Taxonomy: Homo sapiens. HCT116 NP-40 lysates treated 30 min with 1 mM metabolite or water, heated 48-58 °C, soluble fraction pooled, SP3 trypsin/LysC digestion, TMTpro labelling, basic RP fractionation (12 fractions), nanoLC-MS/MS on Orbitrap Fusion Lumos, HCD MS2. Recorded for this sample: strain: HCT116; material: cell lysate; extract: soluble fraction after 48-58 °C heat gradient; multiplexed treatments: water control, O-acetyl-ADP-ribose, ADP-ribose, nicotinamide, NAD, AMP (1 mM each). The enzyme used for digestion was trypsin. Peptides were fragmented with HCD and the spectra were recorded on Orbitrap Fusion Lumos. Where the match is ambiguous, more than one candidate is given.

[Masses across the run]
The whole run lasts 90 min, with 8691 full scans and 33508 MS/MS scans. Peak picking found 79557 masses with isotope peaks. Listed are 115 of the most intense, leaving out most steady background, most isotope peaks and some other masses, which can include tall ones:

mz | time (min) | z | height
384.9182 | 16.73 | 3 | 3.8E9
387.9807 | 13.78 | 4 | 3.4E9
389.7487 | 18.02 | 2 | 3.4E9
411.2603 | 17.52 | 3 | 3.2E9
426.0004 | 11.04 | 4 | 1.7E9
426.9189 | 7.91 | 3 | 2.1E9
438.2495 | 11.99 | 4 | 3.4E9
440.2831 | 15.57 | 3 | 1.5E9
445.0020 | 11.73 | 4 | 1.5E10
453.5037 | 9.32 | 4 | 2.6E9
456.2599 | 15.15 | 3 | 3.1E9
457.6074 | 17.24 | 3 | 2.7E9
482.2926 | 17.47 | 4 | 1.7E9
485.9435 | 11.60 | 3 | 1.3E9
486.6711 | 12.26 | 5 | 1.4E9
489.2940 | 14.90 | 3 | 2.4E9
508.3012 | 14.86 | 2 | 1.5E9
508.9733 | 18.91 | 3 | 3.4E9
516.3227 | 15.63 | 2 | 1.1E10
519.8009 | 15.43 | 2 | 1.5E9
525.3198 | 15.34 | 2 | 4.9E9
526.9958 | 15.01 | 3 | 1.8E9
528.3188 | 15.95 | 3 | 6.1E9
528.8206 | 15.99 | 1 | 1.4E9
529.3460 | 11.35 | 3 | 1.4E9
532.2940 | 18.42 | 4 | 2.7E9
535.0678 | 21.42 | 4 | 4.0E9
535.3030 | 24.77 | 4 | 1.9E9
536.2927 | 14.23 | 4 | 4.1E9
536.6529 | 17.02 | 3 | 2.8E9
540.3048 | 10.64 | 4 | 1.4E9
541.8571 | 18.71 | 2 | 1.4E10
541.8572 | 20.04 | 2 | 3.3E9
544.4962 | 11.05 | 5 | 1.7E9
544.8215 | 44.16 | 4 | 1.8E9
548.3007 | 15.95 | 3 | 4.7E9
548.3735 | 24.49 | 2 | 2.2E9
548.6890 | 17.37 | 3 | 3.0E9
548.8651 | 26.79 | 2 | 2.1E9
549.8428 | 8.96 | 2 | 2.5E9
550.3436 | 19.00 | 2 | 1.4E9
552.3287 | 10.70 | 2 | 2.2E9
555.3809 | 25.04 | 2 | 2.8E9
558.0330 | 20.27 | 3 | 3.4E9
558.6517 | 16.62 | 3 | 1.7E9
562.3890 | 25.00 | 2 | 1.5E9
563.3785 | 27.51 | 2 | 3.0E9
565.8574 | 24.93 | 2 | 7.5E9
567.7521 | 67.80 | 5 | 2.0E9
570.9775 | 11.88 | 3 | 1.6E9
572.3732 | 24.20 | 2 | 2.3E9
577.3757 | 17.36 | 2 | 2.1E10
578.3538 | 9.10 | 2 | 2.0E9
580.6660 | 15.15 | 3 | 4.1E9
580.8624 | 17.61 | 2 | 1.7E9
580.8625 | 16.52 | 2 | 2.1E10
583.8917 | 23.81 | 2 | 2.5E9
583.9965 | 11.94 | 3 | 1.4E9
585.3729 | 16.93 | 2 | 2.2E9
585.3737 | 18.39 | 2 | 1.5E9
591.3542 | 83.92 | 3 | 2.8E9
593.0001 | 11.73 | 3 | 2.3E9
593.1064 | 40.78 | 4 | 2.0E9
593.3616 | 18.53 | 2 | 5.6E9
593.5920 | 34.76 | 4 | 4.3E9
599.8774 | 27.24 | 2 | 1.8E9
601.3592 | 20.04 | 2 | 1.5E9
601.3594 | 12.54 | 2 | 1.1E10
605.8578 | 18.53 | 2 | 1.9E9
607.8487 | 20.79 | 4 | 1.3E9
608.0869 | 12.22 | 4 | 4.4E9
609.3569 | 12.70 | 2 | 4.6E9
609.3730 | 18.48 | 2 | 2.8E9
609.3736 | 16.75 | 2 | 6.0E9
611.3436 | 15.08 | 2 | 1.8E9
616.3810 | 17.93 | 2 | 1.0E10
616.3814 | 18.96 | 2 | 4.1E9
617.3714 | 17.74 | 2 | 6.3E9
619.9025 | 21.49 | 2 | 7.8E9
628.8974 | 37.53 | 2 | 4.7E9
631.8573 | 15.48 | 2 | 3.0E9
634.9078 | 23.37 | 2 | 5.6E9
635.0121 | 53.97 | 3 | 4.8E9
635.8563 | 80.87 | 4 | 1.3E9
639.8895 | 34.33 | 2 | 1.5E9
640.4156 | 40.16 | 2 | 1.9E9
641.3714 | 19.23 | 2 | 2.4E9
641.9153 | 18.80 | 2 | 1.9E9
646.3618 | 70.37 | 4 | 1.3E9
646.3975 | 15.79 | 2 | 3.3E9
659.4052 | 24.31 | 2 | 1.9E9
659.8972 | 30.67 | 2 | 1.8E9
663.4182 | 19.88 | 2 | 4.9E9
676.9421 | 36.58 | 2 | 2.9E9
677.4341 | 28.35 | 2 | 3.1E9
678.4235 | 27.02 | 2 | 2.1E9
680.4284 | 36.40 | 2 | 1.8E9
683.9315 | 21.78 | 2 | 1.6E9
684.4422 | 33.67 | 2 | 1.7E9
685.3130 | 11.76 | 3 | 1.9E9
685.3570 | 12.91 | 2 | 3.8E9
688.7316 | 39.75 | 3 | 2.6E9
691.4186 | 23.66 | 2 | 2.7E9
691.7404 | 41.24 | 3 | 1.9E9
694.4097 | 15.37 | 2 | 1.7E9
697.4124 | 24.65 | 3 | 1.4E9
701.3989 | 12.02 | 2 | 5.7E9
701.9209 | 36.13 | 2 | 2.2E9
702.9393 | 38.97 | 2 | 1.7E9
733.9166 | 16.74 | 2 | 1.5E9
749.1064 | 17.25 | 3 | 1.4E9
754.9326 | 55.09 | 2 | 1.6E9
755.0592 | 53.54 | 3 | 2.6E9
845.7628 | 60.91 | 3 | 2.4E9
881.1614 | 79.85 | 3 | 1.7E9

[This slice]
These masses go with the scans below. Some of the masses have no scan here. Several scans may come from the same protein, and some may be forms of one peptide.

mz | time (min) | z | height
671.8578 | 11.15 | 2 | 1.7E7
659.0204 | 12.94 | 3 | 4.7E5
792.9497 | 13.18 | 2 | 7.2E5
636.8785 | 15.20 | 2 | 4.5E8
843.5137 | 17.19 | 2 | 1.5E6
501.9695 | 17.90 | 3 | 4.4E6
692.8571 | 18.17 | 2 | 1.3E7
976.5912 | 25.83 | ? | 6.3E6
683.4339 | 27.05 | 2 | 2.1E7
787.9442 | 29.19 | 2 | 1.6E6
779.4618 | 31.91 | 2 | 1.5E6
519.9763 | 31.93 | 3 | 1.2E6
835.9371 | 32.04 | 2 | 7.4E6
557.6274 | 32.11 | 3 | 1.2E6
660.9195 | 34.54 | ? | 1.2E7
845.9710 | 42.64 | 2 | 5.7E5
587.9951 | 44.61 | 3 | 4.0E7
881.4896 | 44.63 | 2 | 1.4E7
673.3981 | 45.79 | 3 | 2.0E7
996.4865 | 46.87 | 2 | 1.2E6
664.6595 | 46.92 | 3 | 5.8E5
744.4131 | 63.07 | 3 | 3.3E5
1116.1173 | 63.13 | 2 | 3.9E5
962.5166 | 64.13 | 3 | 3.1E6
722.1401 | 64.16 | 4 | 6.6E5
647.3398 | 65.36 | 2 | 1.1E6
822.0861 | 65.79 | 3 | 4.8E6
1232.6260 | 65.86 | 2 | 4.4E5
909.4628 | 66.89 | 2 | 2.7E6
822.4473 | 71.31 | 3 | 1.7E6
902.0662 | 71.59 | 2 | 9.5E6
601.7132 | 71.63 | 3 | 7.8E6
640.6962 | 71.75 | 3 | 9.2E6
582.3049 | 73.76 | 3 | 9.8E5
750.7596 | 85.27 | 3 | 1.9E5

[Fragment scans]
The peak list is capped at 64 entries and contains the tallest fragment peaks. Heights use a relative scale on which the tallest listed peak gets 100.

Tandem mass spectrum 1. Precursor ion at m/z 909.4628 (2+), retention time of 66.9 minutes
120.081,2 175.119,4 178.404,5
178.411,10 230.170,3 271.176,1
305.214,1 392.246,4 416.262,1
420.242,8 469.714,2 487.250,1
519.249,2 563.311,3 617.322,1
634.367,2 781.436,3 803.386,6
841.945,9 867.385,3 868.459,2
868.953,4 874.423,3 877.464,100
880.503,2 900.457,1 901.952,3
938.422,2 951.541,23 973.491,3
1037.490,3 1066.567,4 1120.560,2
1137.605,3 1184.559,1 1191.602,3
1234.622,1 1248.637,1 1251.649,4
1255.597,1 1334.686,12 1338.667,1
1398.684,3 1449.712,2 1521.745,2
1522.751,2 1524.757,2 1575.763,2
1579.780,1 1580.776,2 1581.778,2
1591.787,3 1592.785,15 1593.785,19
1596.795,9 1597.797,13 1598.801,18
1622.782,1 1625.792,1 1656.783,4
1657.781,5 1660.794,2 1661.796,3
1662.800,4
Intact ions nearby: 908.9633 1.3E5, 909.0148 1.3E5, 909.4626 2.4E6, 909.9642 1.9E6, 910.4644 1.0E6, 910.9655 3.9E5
Peptide call: (+304.21)-DM(+15.99)NADAVFAFQLR (prob. 99%)
Protein: Bifunctional 3'-phosphoadenosine 5'-phosphosulfate synthase 1 (PAPSS1, O43252)
Marked peaks: 120.081 (Imm-F), 175.119 (y1+), 271.176 (y2-NH3+), 305.214 (whole tag), 392.246 (a1+), 416.262 (y3+), 420.242 (b1+), 617.322 (y11-H2O++), 634.367 (y5+), 781.436 (y6+), 803.386 (b5-CH4SO+), 867.385 (b5+), 874.423 (b6-CH4SO+), 877.464 (precursor-CH4SO++), 880.503 (y7+), 900.457 (precursor-H2O++), 938.422 (b6+), 951.541 (y8+), 973.491 (b7-CH4SO+), 1037.490 (b7+), 1066.567 (y9+), 1120.560 (b8-CH4SO+), 1137.605 (y10+), 1184.559 (b8+), 1191.602 (b9-CH4SO+), 1234.622 (y11-NH3+), 1251.649 (y11+), 1255.597 (b9+), 1334.686 (y12-CH4SO+), 1338.667 (b10-CH4SO+), 1398.684 (y12+), 1625.792 (b12-H2O+)

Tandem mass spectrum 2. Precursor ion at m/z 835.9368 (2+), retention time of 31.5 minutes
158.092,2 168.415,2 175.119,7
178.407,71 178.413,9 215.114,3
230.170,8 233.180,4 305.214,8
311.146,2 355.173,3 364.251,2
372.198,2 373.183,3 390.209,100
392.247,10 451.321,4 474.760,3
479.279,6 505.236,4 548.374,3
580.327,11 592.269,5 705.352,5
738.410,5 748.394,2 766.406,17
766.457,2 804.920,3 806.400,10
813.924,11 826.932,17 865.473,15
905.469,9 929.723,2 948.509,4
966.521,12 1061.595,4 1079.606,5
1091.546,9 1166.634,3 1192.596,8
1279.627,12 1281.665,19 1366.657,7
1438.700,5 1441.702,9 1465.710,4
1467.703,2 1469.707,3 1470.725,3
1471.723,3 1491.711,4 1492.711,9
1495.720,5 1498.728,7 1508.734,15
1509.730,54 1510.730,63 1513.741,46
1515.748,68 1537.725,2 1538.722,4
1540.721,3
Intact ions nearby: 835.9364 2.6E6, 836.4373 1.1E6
Peptide call: (+304.21)-SSTWVTLSDGTGR (prob. 99%)
Protein: NudC domain-containing protein 1 (NUDCD1, Q96RS6)
Marked peaks: 158.092 (y1-NH3+), 175.119 (y1+), 215.114 (y2-NH3+), 305.214 (whole tag), 364.251 (a1+), 372.198 (y4-H2O+), 373.183 (y4-NH3+), 390.209 (y4+), 392.247 (b1+), 479.279 (b2+), 505.236 (y5+), 580.327 (b3+), 592.269 (y6+), 705.352 (y7+), 738.410 (a4+), 748.394 (b4-H2O+), 766.406 (b4+), 806.400 (y8+), 826.932 (precursor-H2O++), 865.473 (b5+), 905.469 (y9+), 948.509 (b6-H2O+), 966.521 (b6+), 1061.595 (b7-H2O+), 1079.606 (b7+), 1091.546 (y10+), 1166.634 (b8+), 1192.596 (y11+), 1279.627 (y12+), 1281.665 (b9+)

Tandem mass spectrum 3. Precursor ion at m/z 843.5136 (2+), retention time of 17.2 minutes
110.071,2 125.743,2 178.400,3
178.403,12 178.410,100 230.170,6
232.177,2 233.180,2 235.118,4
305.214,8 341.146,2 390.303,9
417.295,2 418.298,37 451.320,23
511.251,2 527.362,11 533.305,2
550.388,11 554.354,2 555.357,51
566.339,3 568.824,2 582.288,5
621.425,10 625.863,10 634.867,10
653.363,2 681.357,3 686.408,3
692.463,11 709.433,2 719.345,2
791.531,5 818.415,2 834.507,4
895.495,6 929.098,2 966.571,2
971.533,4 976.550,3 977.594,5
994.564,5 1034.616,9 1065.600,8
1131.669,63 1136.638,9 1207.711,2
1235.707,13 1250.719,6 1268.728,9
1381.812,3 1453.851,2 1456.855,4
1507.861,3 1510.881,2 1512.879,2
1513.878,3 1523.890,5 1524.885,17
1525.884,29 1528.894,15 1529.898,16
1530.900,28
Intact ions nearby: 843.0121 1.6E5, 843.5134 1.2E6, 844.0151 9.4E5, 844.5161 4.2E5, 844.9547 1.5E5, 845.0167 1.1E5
Peptide call: (+304.21)-IHPGGEVAAVK(+304.21) (prob. 99%)
Protein: Major facilitator superfamily domain-containing protein 10 (MFSD10, Q14728)
Marked peaks: 110.071 (Imm-H), 235.118 (int HP), 305.214 (whole tag), 341.146 (int PGGE), 390.303 (a1+), 418.298 (b1+), 451.320 (y1+), 511.251 (int PGGEVA), 527.362 (a2+), 533.305 (b8++), 550.388 (y2+), 555.357 (b2+), 566.339 (y9++), 568.824 (b9++), 621.425 (y3+), 625.863 (y10-H2O++), 634.867 (y10++), 692.463 (y4+), 709.433 (b4+), 791.531 (y5+), 834.507 (precursor-H2O++), 895.495 (b6+), 966.571 (a7+), 976.550 (b7-H2O+), 977.594 (y7+), 994.564 (b7+), 1034.616 (y8+), 1065.600 (b8+), 1131.669 (y9+), 1136.638 (b9+), 1207.711 (a10+), 1235.707 (b10+), 1250.719 (y10-H2O+), 1268.728 (y10+)

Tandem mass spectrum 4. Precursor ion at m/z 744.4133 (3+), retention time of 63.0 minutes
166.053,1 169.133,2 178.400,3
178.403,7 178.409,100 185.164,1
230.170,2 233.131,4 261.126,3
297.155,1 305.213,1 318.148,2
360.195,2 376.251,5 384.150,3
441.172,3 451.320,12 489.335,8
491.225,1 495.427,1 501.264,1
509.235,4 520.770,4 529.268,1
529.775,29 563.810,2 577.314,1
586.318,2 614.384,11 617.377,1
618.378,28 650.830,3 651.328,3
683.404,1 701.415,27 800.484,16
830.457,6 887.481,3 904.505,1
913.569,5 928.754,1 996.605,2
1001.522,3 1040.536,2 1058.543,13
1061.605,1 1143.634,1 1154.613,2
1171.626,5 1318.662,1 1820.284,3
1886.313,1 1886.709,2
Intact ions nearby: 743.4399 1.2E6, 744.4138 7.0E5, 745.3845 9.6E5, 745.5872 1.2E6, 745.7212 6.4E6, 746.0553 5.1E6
Peptide call: (+304.21)-AIEPDGNGLM(+15.99)IVSYK(+304.21) (prob. 99%)
Protein: NudC domain-containing protein 1 (NUDCD1, Q96RS6)
Marked peaks: 233.131 (int LM(+15.99)-CO), 261.126 (int LM(+15.99)), 305.213 (whole tag), 318.148 (int GLM(+15.99)), 360.195 (int M(+15.99)IV), 376.251 (b1+), 384.150 (int PDGN), 441.172 (int PDGNG), 451.320 (y1+), 489.335 (b2+), 614.384 (y2+), 618.378 (b3+), 683.404 (y3-H2O+), 701.415 (y3+), 800.484 (y4+), 830.457 (b5+), 887.481 (b6+), 913.569 (y5+), 996.605 (y6-CH4SO+), 1001.522 (b7+), 1040.536 (b8-H2O+), 1058.543 (b8+), 1143.634 (a9+), 1171.626 (b9+), 1318.662 (b10+)

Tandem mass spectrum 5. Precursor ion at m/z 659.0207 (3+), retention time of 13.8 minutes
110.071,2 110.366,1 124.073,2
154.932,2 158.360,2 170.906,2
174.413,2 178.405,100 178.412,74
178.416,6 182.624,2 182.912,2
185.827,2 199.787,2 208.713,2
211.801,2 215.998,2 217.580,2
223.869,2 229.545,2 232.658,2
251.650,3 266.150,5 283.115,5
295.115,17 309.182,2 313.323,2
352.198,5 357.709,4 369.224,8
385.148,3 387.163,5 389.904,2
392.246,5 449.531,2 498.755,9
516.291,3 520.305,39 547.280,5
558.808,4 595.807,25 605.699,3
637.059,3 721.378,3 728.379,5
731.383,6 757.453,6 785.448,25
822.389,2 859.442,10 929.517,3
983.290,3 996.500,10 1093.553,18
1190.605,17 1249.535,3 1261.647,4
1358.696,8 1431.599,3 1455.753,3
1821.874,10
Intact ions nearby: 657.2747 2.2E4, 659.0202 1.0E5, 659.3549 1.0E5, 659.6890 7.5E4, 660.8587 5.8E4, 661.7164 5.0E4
Peptide call: (+304.21)-SQPPAPPHQNTFPPR (prob. 99%)
Protein: Far upstream element-binding protein 3 (FUBP3, Q96I24)
Marked peaks: 110.071 (Imm-H), 266.150 (int PPA), 352.198 (y3-NH3+), 369.224 (y3+), 392.246 (b1+), 498.755 (y8++), 516.291 (y4+), 520.305 (b2+), 547.280 (y9++), 558.808 (b8++), 595.807 (y10++), 721.378 (b11-H2O++), 728.379 (y13++), 731.383 (y6+), 757.453 (a5+), 785.448 (b5+), 859.442 (y7+), 996.500 (y8+), 1093.553 (y9+), 1190.605 (y10+), 1261.647 (y11+), 1455.753 (y13+)

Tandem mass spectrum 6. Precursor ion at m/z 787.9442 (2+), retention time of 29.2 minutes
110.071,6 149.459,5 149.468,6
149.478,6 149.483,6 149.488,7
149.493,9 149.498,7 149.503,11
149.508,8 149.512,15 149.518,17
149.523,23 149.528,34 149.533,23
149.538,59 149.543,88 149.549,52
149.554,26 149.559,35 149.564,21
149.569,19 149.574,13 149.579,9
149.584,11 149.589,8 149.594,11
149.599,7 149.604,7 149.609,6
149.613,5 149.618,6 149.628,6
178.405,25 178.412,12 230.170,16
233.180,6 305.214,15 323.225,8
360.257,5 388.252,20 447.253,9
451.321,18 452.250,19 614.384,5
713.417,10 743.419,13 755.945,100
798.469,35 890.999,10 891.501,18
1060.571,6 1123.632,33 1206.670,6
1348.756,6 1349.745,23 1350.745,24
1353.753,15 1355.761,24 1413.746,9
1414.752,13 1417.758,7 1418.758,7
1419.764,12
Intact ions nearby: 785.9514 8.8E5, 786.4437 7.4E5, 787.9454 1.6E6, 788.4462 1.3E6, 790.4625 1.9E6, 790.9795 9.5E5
Peptide call: none found

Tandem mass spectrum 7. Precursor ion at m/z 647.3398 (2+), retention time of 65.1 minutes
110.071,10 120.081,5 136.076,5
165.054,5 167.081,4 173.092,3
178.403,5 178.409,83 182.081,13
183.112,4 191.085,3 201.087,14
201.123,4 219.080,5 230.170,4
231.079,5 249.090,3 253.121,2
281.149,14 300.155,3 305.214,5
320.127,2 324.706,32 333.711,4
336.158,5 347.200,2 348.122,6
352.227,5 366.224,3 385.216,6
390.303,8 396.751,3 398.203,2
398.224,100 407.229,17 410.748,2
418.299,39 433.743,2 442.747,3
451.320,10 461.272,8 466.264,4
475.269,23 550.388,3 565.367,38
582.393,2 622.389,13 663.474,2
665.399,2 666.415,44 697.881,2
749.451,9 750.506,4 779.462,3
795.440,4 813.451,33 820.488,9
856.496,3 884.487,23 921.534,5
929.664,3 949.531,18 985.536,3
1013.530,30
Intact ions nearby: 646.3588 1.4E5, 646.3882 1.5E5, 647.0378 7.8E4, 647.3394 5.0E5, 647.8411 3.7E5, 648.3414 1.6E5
Peptide call: (+304.21)-IFTM(+15.99)AEVY (prob. 99%)
Protein: Importin-9 (IPO9, Q96P70)
Marked peaks: 120.081 (Imm-F), 136.076 (Imm-Y), 182.081 (y1+), 281.149 (y2+), 300.155 (int AEV), 305.214 (whole tag), 320.127 (int TM(+15.99)A), 348.122 (int M(+15.99)AE), 390.303 (a1+), 418.299 (b1+), 565.367 (b2+), 666.415 (b3+), 749.451 (b4-CH4SO+), 795.440 (b4-H2O+), 813.451 (b4+), 820.488 (b5-CH4SO+), 856.496 (a5+), 884.487 (b5+), 949.531 (b6-CH4SO+), 985.536 (a6+), 1013.530 (b6+)

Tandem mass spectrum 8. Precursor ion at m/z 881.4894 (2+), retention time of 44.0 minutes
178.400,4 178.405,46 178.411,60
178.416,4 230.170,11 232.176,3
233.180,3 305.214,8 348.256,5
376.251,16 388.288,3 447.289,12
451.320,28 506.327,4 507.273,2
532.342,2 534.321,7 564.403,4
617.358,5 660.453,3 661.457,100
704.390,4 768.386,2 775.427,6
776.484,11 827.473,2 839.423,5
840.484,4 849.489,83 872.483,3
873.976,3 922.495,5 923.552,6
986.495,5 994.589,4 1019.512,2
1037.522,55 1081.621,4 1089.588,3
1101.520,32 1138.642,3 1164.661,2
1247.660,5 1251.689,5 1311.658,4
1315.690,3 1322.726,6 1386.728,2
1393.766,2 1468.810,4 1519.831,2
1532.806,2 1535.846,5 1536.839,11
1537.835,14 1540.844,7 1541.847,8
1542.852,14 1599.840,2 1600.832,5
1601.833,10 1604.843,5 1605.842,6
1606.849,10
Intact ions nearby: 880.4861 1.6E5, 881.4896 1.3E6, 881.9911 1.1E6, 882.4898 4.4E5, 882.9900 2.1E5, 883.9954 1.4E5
Peptide call: (+304.21)-AASM(+15.99)SAFDPLK(+304.21) (prob. 99%)
Protein: Protein TFG (TFG, Q92734)
Marked peaks: 305.214 (whole tag), 348.256 (a1+), 376.251 (b1+), 447.289 (b2+), 451.320 (y1+), 506.327 (a3+), 534.321 (b3+), 564.403 (y2+), 617.358 (b4-CH4SO+), 661.457 (y3+), 704.390 (b5-CH4SO+), 768.386 (b5+), 775.427 (b6-CH4SO+), 776.484 (y4+), 839.423 (b6+), 849.489 (precursor-CH4SO++), 872.483 (precursor-H2O++), 922.495 (b7-CH4SO+), 923.552 (y5+), 986.495 (b7+), 994.589 (y6+), 1037.522 (b8-CH4SO+), 1081.621 (y7+), 1101.520 (b8+), 1164.661 (y8-CH4SO+), 1247.660 (b10-CH4SO+), 1251.689 (y9-CH4SO+), 1311.658 (b10+), 1315.690 (y9+), 1322.726 (y10-CH4SO+), 1386.728 (y10+)

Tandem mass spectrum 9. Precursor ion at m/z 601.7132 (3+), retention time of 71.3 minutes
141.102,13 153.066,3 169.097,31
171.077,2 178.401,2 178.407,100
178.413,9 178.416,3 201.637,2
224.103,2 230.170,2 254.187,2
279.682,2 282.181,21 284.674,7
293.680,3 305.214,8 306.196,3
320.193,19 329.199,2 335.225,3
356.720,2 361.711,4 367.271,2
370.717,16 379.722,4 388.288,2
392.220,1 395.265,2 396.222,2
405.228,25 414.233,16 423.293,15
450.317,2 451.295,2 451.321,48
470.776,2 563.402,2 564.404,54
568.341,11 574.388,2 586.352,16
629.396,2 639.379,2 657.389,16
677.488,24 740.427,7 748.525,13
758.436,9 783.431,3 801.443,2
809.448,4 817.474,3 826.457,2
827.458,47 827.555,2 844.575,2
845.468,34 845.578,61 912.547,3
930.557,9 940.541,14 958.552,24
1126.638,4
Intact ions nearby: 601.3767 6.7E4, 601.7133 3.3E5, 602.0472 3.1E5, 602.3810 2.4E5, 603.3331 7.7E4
Peptide call: (+304.21)-PPSATSIPAILK(+304.21) (prob. 99%)
Protein: Pre-mRNA-processing factor 19 (PRPF19, Q9UMS4)
Marked peaks: 141.102 (int PA-CO), 169.097 (int PA), 282.181 (int IPA), 305.214 (whole tag), 395.265 (int IPAI), 423.293 (y5++), 451.321 (y1+), 564.404 (y2+), 568.341 (b3-H2O+), 586.352 (b3+), 629.396 (a4+), 639.379 (b4-H2O+), 657.389 (b4+), 677.488 (y3+), 740.427 (b5-H2O+), 748.525 (y4+), 758.436 (b5+), 817.474 (a6+), 827.458 (b6-H2O+), 845.468 (b6+), 845.578 (y5+), 930.557 (a7+), 940.541 (b7-H2O+), 958.552 (b7+), 1126.638 (b9+)

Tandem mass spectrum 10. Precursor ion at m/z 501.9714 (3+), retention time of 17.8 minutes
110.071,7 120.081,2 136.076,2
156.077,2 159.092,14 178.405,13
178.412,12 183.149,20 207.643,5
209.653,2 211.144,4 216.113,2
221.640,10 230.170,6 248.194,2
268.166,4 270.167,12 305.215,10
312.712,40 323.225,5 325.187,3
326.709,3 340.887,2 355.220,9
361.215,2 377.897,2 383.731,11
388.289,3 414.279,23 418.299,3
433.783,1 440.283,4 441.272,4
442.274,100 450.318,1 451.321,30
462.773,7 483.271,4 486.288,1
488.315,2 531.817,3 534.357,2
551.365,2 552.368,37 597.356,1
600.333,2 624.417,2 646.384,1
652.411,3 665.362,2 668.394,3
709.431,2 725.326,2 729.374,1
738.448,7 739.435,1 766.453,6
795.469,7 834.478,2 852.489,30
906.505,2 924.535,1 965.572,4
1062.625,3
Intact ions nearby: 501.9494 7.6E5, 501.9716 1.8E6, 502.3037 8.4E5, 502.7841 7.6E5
Peptide call: (+304.21)-HPLGGWTK(+304.21) (prob. 99%)
Protein: Bifunctional 3'-phosphoadenosine 5'-phosphosulfate synthase 1 (PAPSS1, O43252) (or a close relative)
Marked peaks: 110.071 (Imm-H), 159.092 (Imm-W), 183.149 (int PL-CO), 211.144 (int PL), 221.640 (b1++), 268.166 (int PLG), 270.167 (b2++), 305.215 (whole tag), 325.187 (int PLGG), 326.709 (b3++), 355.220 (b4++), 361.215 (y3-NH3++), 383.731 (b5++), 414.279 (a1+), 442.274 (b1+), 451.321 (y1+), 531.817 (y7++), 534.357 (y2-H2O+), 552.368 (y2+), 624.417 (a3+), 652.411 (b3+), 709.431 (b4+), 738.448 (y3+), 766.453 (b5+), 795.469 (y4+), 834.478 (y5-H2O+), 852.489 (y5+), 965.572 (y6+), 1062.625 (y7+)

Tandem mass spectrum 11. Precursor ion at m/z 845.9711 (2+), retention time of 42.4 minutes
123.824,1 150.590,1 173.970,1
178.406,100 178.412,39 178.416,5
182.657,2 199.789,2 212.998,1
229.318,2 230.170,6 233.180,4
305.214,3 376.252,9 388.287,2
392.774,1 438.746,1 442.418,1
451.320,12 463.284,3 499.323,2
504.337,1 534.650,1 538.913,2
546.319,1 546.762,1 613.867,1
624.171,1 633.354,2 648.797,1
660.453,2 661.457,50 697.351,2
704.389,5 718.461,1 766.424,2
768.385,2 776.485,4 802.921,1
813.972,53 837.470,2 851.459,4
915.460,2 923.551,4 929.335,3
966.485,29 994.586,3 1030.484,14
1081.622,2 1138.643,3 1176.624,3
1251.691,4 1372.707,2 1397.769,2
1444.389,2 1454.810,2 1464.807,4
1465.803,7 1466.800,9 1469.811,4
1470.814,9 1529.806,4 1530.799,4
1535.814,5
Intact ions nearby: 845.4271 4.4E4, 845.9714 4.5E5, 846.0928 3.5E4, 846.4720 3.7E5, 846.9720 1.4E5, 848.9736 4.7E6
Against scan 8, the neutral mass is about 71.04 Da lighter. Shared peaks include scan 8's b1+, y1+, y3+, y4+, y5+, y6+ and y7+. Shifted by that mass: that scan's b3+ to 463.284 (b2+ here), b5+ to 697.351 (b4+ here), b6+ to 768.385 (b5+ here), b7+ to 915.460 (b6+ here), b8+ to 1030.484 (b7+ here).
Peptide call: (+304.21)-ASM(+15.99)SAFDPLK(+304.21) (prob. 99%)
Protein: Protein TFG (TFG, Q92734)
Marked peaks: 305.214 (whole tag), 376.252 (b1+), 451.320 (y1+), 463.284 (b2+), 546.319 (b3-CH4SO+), 633.354 (b4-CH4SO+), 661.457 (y3+), 697.351 (b4+), 704.389 (b5-CH4SO+), 768.385 (b5+), 776.485 (y4+), 813.972 (precursor-CH4SO++), 851.459 (b6-CH4SO+), 915.460 (b6+), 923.551 (y5+), 966.485 (b7-CH4SO+), 994.586 (y6+), 1030.484 (b7+), 1081.622 (y7+), 1176.624 (b9-CH4SO+), 1251.691 (y9-CH4SO+)

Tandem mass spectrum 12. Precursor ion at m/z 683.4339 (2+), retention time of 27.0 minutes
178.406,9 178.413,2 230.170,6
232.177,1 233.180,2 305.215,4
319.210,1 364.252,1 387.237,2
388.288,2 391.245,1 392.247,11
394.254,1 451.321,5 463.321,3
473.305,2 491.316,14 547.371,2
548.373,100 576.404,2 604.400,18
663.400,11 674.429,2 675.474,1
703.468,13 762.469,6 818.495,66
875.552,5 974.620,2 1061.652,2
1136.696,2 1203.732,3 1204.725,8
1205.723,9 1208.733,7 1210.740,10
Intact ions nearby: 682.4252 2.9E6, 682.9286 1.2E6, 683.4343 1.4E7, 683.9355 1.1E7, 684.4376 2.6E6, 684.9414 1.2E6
Peptide call: (+304.21)-SVIVDPK(+304.21) (prob. 99%)
Protein: NudC domain-containing protein 1 (NUDCD1, Q96RS6)
Marked peaks: 305.215 (whole tag), 364.252 (a1+), 392.247 (b1+), 451.321 (y1+), 463.321 (a2+), 473.305 (b2-H2O+), 491.316 (b2+), 548.373 (y2+), 576.404 (a3+), 604.400 (b3+), 663.400 (y3+), 674.429 (precursor-H2O++), 675.474 (a4+), 703.468 (b4+), 762.469 (y4+), 818.495 (b5+), 875.552 (y5+), 974.620 (y6+)

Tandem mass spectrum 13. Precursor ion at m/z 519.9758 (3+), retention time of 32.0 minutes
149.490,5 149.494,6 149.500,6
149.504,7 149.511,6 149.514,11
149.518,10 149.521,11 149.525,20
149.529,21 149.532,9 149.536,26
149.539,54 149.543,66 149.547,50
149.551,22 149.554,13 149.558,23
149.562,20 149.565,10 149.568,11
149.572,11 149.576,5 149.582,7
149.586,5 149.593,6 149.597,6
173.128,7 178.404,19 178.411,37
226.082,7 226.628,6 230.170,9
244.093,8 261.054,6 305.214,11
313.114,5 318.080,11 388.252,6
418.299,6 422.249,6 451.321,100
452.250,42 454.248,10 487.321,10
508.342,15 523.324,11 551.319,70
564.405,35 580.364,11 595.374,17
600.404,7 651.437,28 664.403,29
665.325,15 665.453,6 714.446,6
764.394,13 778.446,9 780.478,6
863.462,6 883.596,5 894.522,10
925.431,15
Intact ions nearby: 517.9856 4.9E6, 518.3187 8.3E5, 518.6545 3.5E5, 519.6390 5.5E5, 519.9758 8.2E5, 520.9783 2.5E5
Peptide call: (+304.21)-M(+15.99)VLNESLK(+304.21) (prob. 99%)
Protein: Ribosomal RNA processing protein 1 homolog A (RRP1, P56182)
Marked peaks: 305.214 (whole tag), 451.321 (y1+), 452.250 (b1+), 487.321 (b2-CH4SO+), 523.324 (a2+), 551.319 (b2+), 564.405 (y2+), 600.404 (b3-CH4SO+), 651.437 (y3+), 664.403 (b3+), 714.446 (b4-CH4SO+), 778.446 (b4+), 780.478 (y4+), 894.522 (y5+)

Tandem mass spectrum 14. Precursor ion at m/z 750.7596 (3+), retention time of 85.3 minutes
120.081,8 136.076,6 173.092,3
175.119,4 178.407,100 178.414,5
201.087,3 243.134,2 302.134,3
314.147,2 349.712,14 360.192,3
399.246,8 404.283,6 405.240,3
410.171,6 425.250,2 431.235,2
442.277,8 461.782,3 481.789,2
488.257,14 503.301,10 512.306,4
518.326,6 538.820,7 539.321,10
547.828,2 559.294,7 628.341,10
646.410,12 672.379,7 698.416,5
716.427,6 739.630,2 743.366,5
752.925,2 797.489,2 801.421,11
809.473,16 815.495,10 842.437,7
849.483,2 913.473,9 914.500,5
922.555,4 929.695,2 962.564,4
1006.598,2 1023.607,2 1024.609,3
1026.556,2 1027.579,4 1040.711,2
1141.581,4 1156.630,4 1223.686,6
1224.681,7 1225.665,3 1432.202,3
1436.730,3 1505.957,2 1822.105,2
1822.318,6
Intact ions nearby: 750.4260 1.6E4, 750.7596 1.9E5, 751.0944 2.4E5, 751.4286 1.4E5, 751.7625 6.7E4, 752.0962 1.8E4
Peptide call: (+304.21)-VLEYLTAEILELAGNAAR (prob. 99%)
Protein: Core histone macro-H2A.1 (MACROH2A1, O75367) (or a close relative)
Marked peaks: 136.076 (Imm-Y), 175.119 (y1+), 302.134 (int TAE), 314.147 (int AGNA), 404.283 (b1+), 431.235 (y4+), 488.257 (y5+), 559.294 (y6+), 646.410 (b3+), 672.379 (y7+), 801.421 (y8+), 809.473 (b4+), 914.500 (y9+), 922.555 (b5+), 1023.607 (b6+), 1027.579 (y10+), 1156.630 (y11+), 1223.686 (b8+), 1224.681 (b8+ iso1)

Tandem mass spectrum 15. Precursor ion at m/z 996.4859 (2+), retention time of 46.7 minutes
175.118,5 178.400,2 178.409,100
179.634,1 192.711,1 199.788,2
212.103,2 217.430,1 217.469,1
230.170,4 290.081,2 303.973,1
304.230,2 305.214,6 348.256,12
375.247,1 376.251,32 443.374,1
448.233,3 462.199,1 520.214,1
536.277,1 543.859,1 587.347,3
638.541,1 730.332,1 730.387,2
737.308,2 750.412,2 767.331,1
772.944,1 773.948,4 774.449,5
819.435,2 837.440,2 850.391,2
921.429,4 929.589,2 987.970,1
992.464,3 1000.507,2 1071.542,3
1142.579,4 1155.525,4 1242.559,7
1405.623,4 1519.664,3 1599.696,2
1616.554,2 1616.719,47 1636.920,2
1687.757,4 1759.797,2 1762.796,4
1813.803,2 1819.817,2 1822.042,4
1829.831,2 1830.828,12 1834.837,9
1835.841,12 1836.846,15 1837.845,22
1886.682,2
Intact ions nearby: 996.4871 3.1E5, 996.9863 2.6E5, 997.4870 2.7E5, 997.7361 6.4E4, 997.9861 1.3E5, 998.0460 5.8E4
Peptide call: (+304.21)-APNYSYAALC(+57.02)EC(+57.02)LR (prob. 99%)
Protein: NudC domain-containing protein 1 (NUDCD1, Q96RS6)
Marked peaks: 175.118 (y1+), 305.214 (whole tag), 348.256 (a1+), 376.251 (b1+), 448.233 (y3+), 462.199 (int PNYS), 587.347 (b3+), 737.308 (y5+), 750.412 (b4+), 819.435 (b5-H2O+), 837.440 (b5+), 850.391 (y6+), 921.429 (y7+), 987.970 (precursor-NH3++), 992.464 (y8+), 1000.507 (b6+), 1071.542 (b7+), 1142.579 (b8+), 1155.525 (y9+), 1242.559 (y10+), 1405.623 (y11+), 1519.664 (y12+), 1599.696 (y13-NH3+), 1616.719 (y13+)

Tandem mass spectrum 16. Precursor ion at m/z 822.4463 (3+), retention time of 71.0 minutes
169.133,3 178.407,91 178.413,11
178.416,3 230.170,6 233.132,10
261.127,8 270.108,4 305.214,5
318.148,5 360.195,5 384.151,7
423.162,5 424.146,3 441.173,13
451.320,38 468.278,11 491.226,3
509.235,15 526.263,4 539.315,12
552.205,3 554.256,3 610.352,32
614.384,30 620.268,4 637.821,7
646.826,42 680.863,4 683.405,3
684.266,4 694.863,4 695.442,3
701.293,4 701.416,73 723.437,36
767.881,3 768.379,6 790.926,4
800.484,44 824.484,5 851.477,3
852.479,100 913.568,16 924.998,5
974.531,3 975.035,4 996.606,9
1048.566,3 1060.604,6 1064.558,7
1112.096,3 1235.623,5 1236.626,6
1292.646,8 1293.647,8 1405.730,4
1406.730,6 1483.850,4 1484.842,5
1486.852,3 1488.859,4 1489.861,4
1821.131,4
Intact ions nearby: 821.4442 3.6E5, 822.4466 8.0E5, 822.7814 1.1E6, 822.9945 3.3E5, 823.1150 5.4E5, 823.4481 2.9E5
Against scan 4, this peptide measures about 234.10 Da heavier. The peaks in common include that scan's y1+, y2+, y3+, y4+ and y5+. Moved by the same mass: that scan's b1+ to 610.352 (b3+ here), b2+ to 723.437 (b4+ here), b3+ to 852.479 (b5+ here), b5+ to 1064.558 (b7+ here), b7+ to 1235.623 (b9+ here).
Peptide call: (+304.21)-YAAIEPDGNGLM(+15.99)IVSYK(+304.21) (prob. 99%)
Protein: NudC domain-containing protein 1 (NUDCD1, Q96RS6)
Marked peaks: 233.132 (int LM(+15.99)-CO), 261.127 (int LM(+15.99)), 270.108 (int PDG), 305.214 (whole tag), 318.148 (int GLM(+15.99)), 360.195 (int M(+15.99)IV), 384.151 (int PDGN), 441.173 (int PDGNG), 451.320 (y1+), 468.278 (b1+), 539.315 (b2+), 554.256 (int PDGNGL), 610.352 (b3+), 614.384 (y2+), 683.405 (y3-H2O+), 695.442 (a4+), 701.416 (y3+), 723.437 (b4+), 800.484 (y4+), 824.484 (a5+), 852.479 (b5+), 913.568 (y5+), 996.606 (y6-CH4SO+), 1060.604 (y6+), 1064.558 (b7+), 1235.623 (b9+), 1236.626 (b9+ iso1), 1292.646 (b10+), 1293.647 (b10+ iso1), 1405.730 (b11+), 1406.730 (b11+ iso1)

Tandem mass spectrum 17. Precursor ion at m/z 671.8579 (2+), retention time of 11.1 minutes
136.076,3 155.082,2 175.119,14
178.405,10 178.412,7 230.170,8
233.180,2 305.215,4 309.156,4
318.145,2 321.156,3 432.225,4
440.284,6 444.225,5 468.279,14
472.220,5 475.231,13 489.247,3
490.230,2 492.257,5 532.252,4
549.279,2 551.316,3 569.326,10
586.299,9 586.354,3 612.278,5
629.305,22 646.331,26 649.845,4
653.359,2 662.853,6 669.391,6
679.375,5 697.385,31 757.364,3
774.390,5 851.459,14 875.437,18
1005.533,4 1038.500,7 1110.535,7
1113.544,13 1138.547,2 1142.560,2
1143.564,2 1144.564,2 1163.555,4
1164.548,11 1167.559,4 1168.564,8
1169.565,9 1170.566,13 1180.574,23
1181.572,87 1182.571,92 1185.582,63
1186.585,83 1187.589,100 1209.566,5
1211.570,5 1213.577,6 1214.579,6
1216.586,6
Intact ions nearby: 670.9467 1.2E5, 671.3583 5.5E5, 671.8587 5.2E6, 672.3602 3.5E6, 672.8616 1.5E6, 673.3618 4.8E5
Peptide call: (+304.21)-YTQPGPGYR (prob. 99%)
Protein: Protein TFG (TFG, Q92734)
Marked peaks: 136.076 (Imm-Y), 175.119 (y1+), 305.215 (whole tag), 309.156 (int PGPG), 318.145 (int PGY), 321.156 (y2-NH3+), 440.284 (a1+), 468.279 (b1+), 472.220 (int PGPGY), 475.231 (y4-NH3+), 492.257 (y4+), 532.252 (y5-NH3+), 549.279 (y5+), 551.316 (b2-H2O+), 569.326 (b2+), 629.305 (y6-NH3+), 646.331 (y6+), 662.853 (precursor-H2O++), 669.391 (a3+), 679.375 (b3-H2O+), 697.385 (b3+), 757.364 (y7-NH3+), 774.390 (y7+), 851.459 (b5+), 875.437 (y8+), 1005.533 (b7+)

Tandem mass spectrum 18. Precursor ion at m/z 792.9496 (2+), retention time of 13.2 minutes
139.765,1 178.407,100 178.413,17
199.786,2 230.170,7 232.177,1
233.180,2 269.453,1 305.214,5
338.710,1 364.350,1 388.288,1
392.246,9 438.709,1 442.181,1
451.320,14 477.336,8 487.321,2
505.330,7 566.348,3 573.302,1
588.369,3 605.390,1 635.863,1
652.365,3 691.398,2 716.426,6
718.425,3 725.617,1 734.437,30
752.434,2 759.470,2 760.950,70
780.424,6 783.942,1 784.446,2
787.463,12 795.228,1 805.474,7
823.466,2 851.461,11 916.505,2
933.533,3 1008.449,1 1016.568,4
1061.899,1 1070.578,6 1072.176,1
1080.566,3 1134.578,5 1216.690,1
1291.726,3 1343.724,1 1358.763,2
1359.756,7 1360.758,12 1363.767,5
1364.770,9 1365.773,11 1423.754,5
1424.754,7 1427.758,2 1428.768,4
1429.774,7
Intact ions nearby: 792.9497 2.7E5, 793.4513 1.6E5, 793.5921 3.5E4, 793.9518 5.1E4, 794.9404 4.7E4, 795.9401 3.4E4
Peptide call: (+304.21)-SIM(+15.99)QAPADK(+304.21) (prob. 99%)
Protein: Importin-9 (IPO9, Q96P70)
Marked peaks: 305.214 (whole tag), 392.246 (b1+), 451.320 (y1+), 477.336 (a2+), 487.321 (b2-H2O+), 505.330 (b2+), 566.348 (y2+), 588.369 (b3-CH4SO+), 652.365 (b3+), 716.426 (y4-H2O+), 734.437 (y4+), 752.434 (a4+), 760.950 (precursor-CH4SO++), 780.424 (b4+), 783.942 (precursor-H2O++), 784.446 (precursor-H2O++ iso1), 787.463 (y5-H2O+), 805.474 (y5+), 823.466 (a5+), 851.461 (b5+), 916.505 (y6-NH3+), 933.533 (y6+), 1016.568 (y7-CH4SO+), 1070.578 (b8-CH4SO+), 1080.566 (y7+), 1134.578 (b8+)

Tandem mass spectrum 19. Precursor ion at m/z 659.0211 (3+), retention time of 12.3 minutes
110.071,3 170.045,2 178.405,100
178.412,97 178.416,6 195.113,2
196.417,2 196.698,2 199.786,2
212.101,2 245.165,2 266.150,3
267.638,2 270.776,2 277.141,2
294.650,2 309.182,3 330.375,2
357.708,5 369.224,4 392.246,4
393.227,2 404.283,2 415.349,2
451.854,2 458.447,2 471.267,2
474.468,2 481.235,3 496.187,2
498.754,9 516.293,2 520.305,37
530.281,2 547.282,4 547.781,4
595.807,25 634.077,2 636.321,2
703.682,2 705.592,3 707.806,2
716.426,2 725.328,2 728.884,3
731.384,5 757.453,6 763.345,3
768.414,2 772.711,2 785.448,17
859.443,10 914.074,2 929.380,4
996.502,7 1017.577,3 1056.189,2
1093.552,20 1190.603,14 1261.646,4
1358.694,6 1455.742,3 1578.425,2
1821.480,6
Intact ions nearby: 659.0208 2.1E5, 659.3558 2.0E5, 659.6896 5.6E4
Same precursor as scan 5, but 2 min earlier. Shared peaks include scan 5's y8+, y8++, y9+, y9++, y10+, y10++, y11+ and y13+.
Peptide call: (+304.21)-SQPPAPPHQNTFPPR (prob. 99%)
Protein: Far upstream element-binding protein 3 (FUBP3, Q96I24)
Marked peaks: 110.071 (Imm-H), 266.150 (int PPA), 369.224 (y3+), 392.246 (b1+), 498.754 (y8++), 516.293 (y4+), 520.305 (b2+), 547.282 (y9++), 547.781 (y9++ iso1), 595.807 (y10++), 731.384 (y6+), 757.453 (a5+), 768.414 (b5-NH3+), 785.448 (b5+), 859.443 (y7+), 996.502 (y8+), 1093.552 (y9+), 1190.603 (y10+), 1261.646 (y11+), 1455.742 (y13+)

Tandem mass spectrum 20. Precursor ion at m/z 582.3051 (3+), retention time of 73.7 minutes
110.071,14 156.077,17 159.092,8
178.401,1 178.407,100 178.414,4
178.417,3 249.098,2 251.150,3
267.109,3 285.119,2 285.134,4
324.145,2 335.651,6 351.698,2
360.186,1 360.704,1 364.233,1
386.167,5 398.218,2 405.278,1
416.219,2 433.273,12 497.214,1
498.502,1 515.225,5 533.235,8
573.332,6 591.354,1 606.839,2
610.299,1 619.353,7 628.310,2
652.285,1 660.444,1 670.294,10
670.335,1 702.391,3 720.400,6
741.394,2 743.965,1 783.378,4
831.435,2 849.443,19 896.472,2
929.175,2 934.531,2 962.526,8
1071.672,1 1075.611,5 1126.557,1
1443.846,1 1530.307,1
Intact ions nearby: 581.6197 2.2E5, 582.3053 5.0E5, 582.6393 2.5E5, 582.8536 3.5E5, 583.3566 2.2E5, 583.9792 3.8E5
Peptide call: (+304.21)-QWTEILHFTEH (prob. 99%)
Protein: Pre-mRNA-processing factor 19 (PRPF19, Q9UMS4)
Marked peaks: 110.071 (Imm-H), 156.077 (y1+), 159.092 (Imm-W), 251.150 (int LH), 267.109 (y2-H2O+), 285.119 (y2+), 285.134 (int HF), 335.651 (y5++), 364.233 (int ILH), 386.167 (y3+), 398.218 (int LHF), 405.278 (a1+), 433.273 (b1+), 515.225 (y4-H2O+), 533.235 (y4+), 591.354 (a2+), 606.839 (b7++), 619.353 (b2+), 652.285 (y5-H2O+), 670.294 (y5+), 702.391 (b3-H2O+), 720.400 (b3+), 783.378 (y6+), 831.435 (b4-H2O+), 849.443 (b4+), 934.531 (a5+), 962.526 (b5+), 1075.611 (b6+), 1126.557 (y9+)

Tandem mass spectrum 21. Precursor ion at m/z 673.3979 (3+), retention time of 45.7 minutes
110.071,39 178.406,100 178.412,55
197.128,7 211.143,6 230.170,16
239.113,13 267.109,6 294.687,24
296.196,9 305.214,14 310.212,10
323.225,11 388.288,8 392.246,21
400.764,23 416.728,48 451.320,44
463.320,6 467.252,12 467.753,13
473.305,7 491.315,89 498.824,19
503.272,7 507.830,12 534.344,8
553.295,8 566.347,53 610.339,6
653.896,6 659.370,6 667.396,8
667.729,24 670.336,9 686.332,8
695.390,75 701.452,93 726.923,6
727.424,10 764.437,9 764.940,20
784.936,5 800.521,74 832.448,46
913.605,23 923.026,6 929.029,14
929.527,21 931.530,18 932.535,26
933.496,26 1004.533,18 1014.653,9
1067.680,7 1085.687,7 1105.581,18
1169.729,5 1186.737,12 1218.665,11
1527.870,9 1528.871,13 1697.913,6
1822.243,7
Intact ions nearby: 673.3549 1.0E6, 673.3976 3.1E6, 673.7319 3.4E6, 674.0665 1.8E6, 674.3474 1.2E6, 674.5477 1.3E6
Peptide call: (+304.21)-SVPIVLTATHEDK(+304.21) (prob. 99%)
Protein: Bifunctional 3'-phosphoadenosine 5'-phosphosulfate synthase 1 (PAPSS1, O43252)
Marked peaks: 110.071 (Imm-H), 197.128 (int VP), 211.143 (int PI), 239.113 (int TH), 267.109 (int HE), 305.214 (whole tag), 310.212 (int VPI), 392.246 (b1+), 416.728 (y4++), 451.320 (y1+), 463.320 (a2+), 467.252 (y5++), 467.753 (y5++ iso1), 473.305 (b2-H2O+), 491.315 (b2+), 553.295 (y7++), 566.347 (y2+), 659.370 (y9++), 667.396 (precursor-H2O+++), 667.729 (precursor-NH3+++), 695.390 (y3+), 701.452 (b4+), 726.923 (b11++), 727.424 (b11++ iso1), 764.437 (y11++), 800.521 (b5+), 832.448 (y4+), 913.605 (b6+), 933.496 (y5+), 1004.533 (y6+), 1014.653 (b7+), 1067.680 (b8-H2O+), 1085.687 (b8+), 1105.581 (y7+), 1186.737 (b9+), 1218.665 (y8+), 1527.870 (y11+), 1528.871 (y11+ iso1)

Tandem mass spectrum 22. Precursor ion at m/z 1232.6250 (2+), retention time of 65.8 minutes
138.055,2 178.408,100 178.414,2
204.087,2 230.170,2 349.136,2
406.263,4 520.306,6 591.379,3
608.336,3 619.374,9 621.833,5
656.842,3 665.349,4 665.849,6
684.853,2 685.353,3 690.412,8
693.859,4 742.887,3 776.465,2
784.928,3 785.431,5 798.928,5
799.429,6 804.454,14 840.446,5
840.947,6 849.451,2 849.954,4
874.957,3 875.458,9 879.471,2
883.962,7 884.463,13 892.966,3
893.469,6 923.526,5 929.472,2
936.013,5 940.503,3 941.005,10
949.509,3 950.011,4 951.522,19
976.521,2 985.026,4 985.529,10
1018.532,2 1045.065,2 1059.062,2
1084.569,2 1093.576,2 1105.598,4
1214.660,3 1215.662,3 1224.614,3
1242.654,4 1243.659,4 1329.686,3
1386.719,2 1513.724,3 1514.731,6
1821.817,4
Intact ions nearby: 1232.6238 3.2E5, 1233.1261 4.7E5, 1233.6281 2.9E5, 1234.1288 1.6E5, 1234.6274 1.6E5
Peptide call: (+304.21)-TNVANFPGHSGPITSIAFSEN (prob. 99%)
Protein: Pre-mRNA-processing factor 19 (PRPF19, Q9UMS4)
Marked peaks: 349.136 (y3+), 406.263 (b1+), 520.306 (b2+), 591.379 (a3+), 619.374 (b3+), 665.349 (b10++), 665.849 (b10++ iso1), 684.853 (b11-H2O++), 685.353 (b11-H2O++ iso1), 690.412 (b4+), 693.859 (b11++), 798.928 (b13++), 799.429 (b13++ iso1), 804.454 (b5+), 840.446 (b14-H2O++), 840.947 (b14-H2O++ iso1), 849.451 (b14++), 849.954 (b14++ iso1), 883.962 (b15-H2O++), 884.463 (b15-H2O++ iso1), 892.966 (b15++), 923.526 (a6+), 940.503 (b16-H2O++), 941.005 (b16-NH3++), 949.509 (b16++), 950.011 (b16++ iso1), 951.522 (b6+), 976.521 (b17-NH3++), 985.026 (b17++), 1105.598 (b8+), 1214.660 (a9+), 1215.662 (a9+ iso1), 1242.654 (b9+), 1243.659 (b9+ iso1), 1329.686 (b10+), 1386.719 (b11+), 1513.724 (y15+)

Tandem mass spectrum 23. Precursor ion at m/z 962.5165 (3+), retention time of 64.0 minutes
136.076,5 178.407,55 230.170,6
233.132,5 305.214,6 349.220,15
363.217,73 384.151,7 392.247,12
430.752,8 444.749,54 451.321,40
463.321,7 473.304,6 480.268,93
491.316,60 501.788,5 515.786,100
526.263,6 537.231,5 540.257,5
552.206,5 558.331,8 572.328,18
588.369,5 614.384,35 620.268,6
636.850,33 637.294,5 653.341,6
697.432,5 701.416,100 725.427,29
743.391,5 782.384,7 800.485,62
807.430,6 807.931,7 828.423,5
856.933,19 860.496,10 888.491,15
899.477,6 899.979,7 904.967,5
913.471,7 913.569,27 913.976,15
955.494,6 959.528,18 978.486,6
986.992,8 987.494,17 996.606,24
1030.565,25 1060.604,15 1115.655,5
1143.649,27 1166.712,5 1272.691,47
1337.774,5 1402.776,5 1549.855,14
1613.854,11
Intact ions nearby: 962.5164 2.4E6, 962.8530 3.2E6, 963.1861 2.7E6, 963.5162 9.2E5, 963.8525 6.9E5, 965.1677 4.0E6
Relative to scan 16, the neutral mass is about 420.21 Da heavier. Shared peaks include that scan's y1+, y2+, y3+, y4+, y5+ and y6+. Moved by the same mass: that scan's b1+ to 888.491 (b5+ here), b2+ to 959.528 (b6+ here), b3+ to 1030.565 (b7+ here), b4+ to 1143.649 (b8+ here), b5+ to 1272.691 (b9+ here).
Peptide call: (+304.21)-SVPHYAAIEPDGNGLM(+15.99)IVSYK(+304.21) (prob. 99%)
Protein: NudC domain-containing protein 1 (NUDCD1, Q96RS6)
Marked peaks: 136.076 (Imm-Y), 305.214 (whole tag), 363.217 (b4++), 384.151 (int PDGN), 392.247 (b1+), 444.749 (b5++), 451.321 (y1+), 463.321 (a2+), 473.304 (b2-H2O+), 480.268 (b6++), 491.316 (b2+), 515.786 (b7++), 540.257 (int PHYAA), 572.328 (b8++), 588.369 (b3+), 614.384 (y2+), 636.850 (b9++), 653.341 (int PHYAAI), 697.432 (a4+), 701.416 (y3+), 725.427 (b4+), 800.485 (y4+), 807.430 (y12++), 807.931 (y12++ iso1), 828.423 (b13++), 856.933 (b14++), 860.496 (a5+), 888.491 (b5+), 904.967 (b15-NH3++), 913.471 (b15++), 913.569 (y5+), 913.976 (b15++ iso1), 955.494 (y15-NH3++), 959.528 (b6+), 978.486 (b16-NH3++), 986.992 (b16++), 987.494 (b16++ iso1), 996.606 (y6-CH4SO+), 1030.565 (b7+), 1060.604 (y6+), 1115.655 (a8+), 1143.649 (b8+), 1166.712 (y8-CH4SO+), 1272.691 (b9+), 1337.774 (y10-CH4SO+), 1549.855 (y12-CH4SO+), 1613.854 (y12+)

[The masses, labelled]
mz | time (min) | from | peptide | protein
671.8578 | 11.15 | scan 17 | (+304.21)-YTQPGPGYR | TFG
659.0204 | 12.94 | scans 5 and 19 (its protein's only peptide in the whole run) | (+304.21)-SQPPAPPHQNTFPPR | FUBP3 (rests on one peptide)
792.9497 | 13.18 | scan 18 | (+304.21)-SIM(+15.99)QAPADK(+304.21) | IPO9
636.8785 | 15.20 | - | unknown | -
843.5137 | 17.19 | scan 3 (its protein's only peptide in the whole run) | (+304.21)-IHPGGEVAAVK(+304.21) | MFSD10 (rests on one peptide)
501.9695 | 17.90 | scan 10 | (+304.21)-HPLGGWTK(+304.21) | PAPSS1 (or a close relative)
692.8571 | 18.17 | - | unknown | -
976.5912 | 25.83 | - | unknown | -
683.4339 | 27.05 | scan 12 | (+304.21)-SVIVDPK(+304.21) | NUDCD1
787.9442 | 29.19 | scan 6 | unknown | -
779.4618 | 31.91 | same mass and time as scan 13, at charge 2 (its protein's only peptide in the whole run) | (+304.21)-M(+15.99)VLNESLK(+304.21) | RRP1 (rests on one peptide)
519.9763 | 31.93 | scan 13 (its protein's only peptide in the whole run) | (+304.21)-M(+15.99)VLNESLK(+304.21) | RRP1 (rests on one peptide)
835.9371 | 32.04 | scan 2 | (+304.21)-SSTWVTLSDGTGR | NUDCD1
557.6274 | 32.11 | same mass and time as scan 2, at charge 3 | (+304.21)-SSTWVTLSDGTGR | NUDCD1
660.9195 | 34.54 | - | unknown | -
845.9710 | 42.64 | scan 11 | (+304.21)-ASM(+15.99)SAFDPLK(+304.21) | TFG
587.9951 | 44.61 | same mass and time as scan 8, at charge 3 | (+304.21)-AASM(+15.99)SAFDPLK(+304.21) | TFG
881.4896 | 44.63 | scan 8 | (+304.21)-AASM(+15.99)SAFDPLK(+304.21) | TFG
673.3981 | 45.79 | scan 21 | (+304.21)-SVPIVLTATHEDK(+304.21) | PAPSS1
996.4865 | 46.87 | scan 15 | (+304.21)-APNYSYAALC(+57.02)EC(+57.02)LR | NUDCD1
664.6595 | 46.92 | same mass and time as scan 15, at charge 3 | (+304.21)-APNYSYAALC(+57.02)EC(+57.02)LR | NUDCD1
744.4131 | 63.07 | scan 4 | (+304.21)-AIEPDGNGLM(+15.99)IVSYK(+304.21) | NUDCD1
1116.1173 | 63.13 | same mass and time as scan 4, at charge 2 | (+304.21)-AIEPDGNGLM(+15.99)IVSYK(+304.21) | NUDCD1
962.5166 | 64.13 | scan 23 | (+304.21)-SVPHYAAIEPDGNGLM(+15.99)IVSYK(+304.21) | NUDCD1
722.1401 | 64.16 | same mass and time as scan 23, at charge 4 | (+304.21)-SVPHYAAIEPDGNGLM(+15.99)IVSYK(+304.21) | NUDCD1
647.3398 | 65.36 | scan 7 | (+304.21)-IFTM(+15.99)AEVY | IPO9
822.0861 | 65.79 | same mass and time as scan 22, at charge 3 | (+304.21)-TNVANFPGHSGPITSIAFSEN | PRPF19
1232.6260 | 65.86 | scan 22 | (+304.21)-TNVANFPGHSGPITSIAFSEN | PRPF19
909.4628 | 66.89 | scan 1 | (+304.21)-DM(+15.99)NADAVFAFQLR | PAPSS1
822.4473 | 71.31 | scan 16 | (+304.21)-YAAIEPDGNGLM(+15.99)IVSYK(+304.21) | NUDCD1
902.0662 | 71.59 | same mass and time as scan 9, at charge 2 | (+304.21)-PPSATSIPAILK(+304.21) | PRPF19
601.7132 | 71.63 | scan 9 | (+304.21)-PPSATSIPAILK(+304.21) | PRPF19
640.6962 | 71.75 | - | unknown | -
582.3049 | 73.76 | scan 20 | (+304.21)-QWTEILHFTEH | PRPF19
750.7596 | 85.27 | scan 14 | (+304.21)-VLEYLTAEILELAGNAAR | MACROH2A1 (or a close relative)

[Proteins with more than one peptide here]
- Scans 1, 10 and 21: 3 peptides of Bifunctional 3'-phosphoadenosine 5'-phosphosulfate synthase 1 (PAPSS1, O43252). These scans cover residues 305-317, 409-421 and 452-459 of its 624 residues. 1 of the peptides could also come from a close relative.
- Scans 2, 4, 12, 15, 16 and 23: 6 peptides of NudC domain-containing protein 1 (NUDCD1, Q96RS6). These scans cover residues 123-135, 230-250, 444-450 and 502-515 of its 583 residues.
- Scans 7 and 18: 2 peptides of Importin-9 (IPO9, Q96P70). These scans cover residues 196-203 and 653-661 of its 1041 residues.
- Scans 8, 11 and 17: 3 peptides of Protein TFG (TFG, Q92734). These scans cover residues 162-172 and 392-400 of its 400 residues.
- Scans 9, 20 and 22: 3 peptides of Pre-mRNA-processing factor 19 (PRPF19, Q9UMS4). These scans cover residues 65-76, 383-403 and 464-474 of its 504 residues.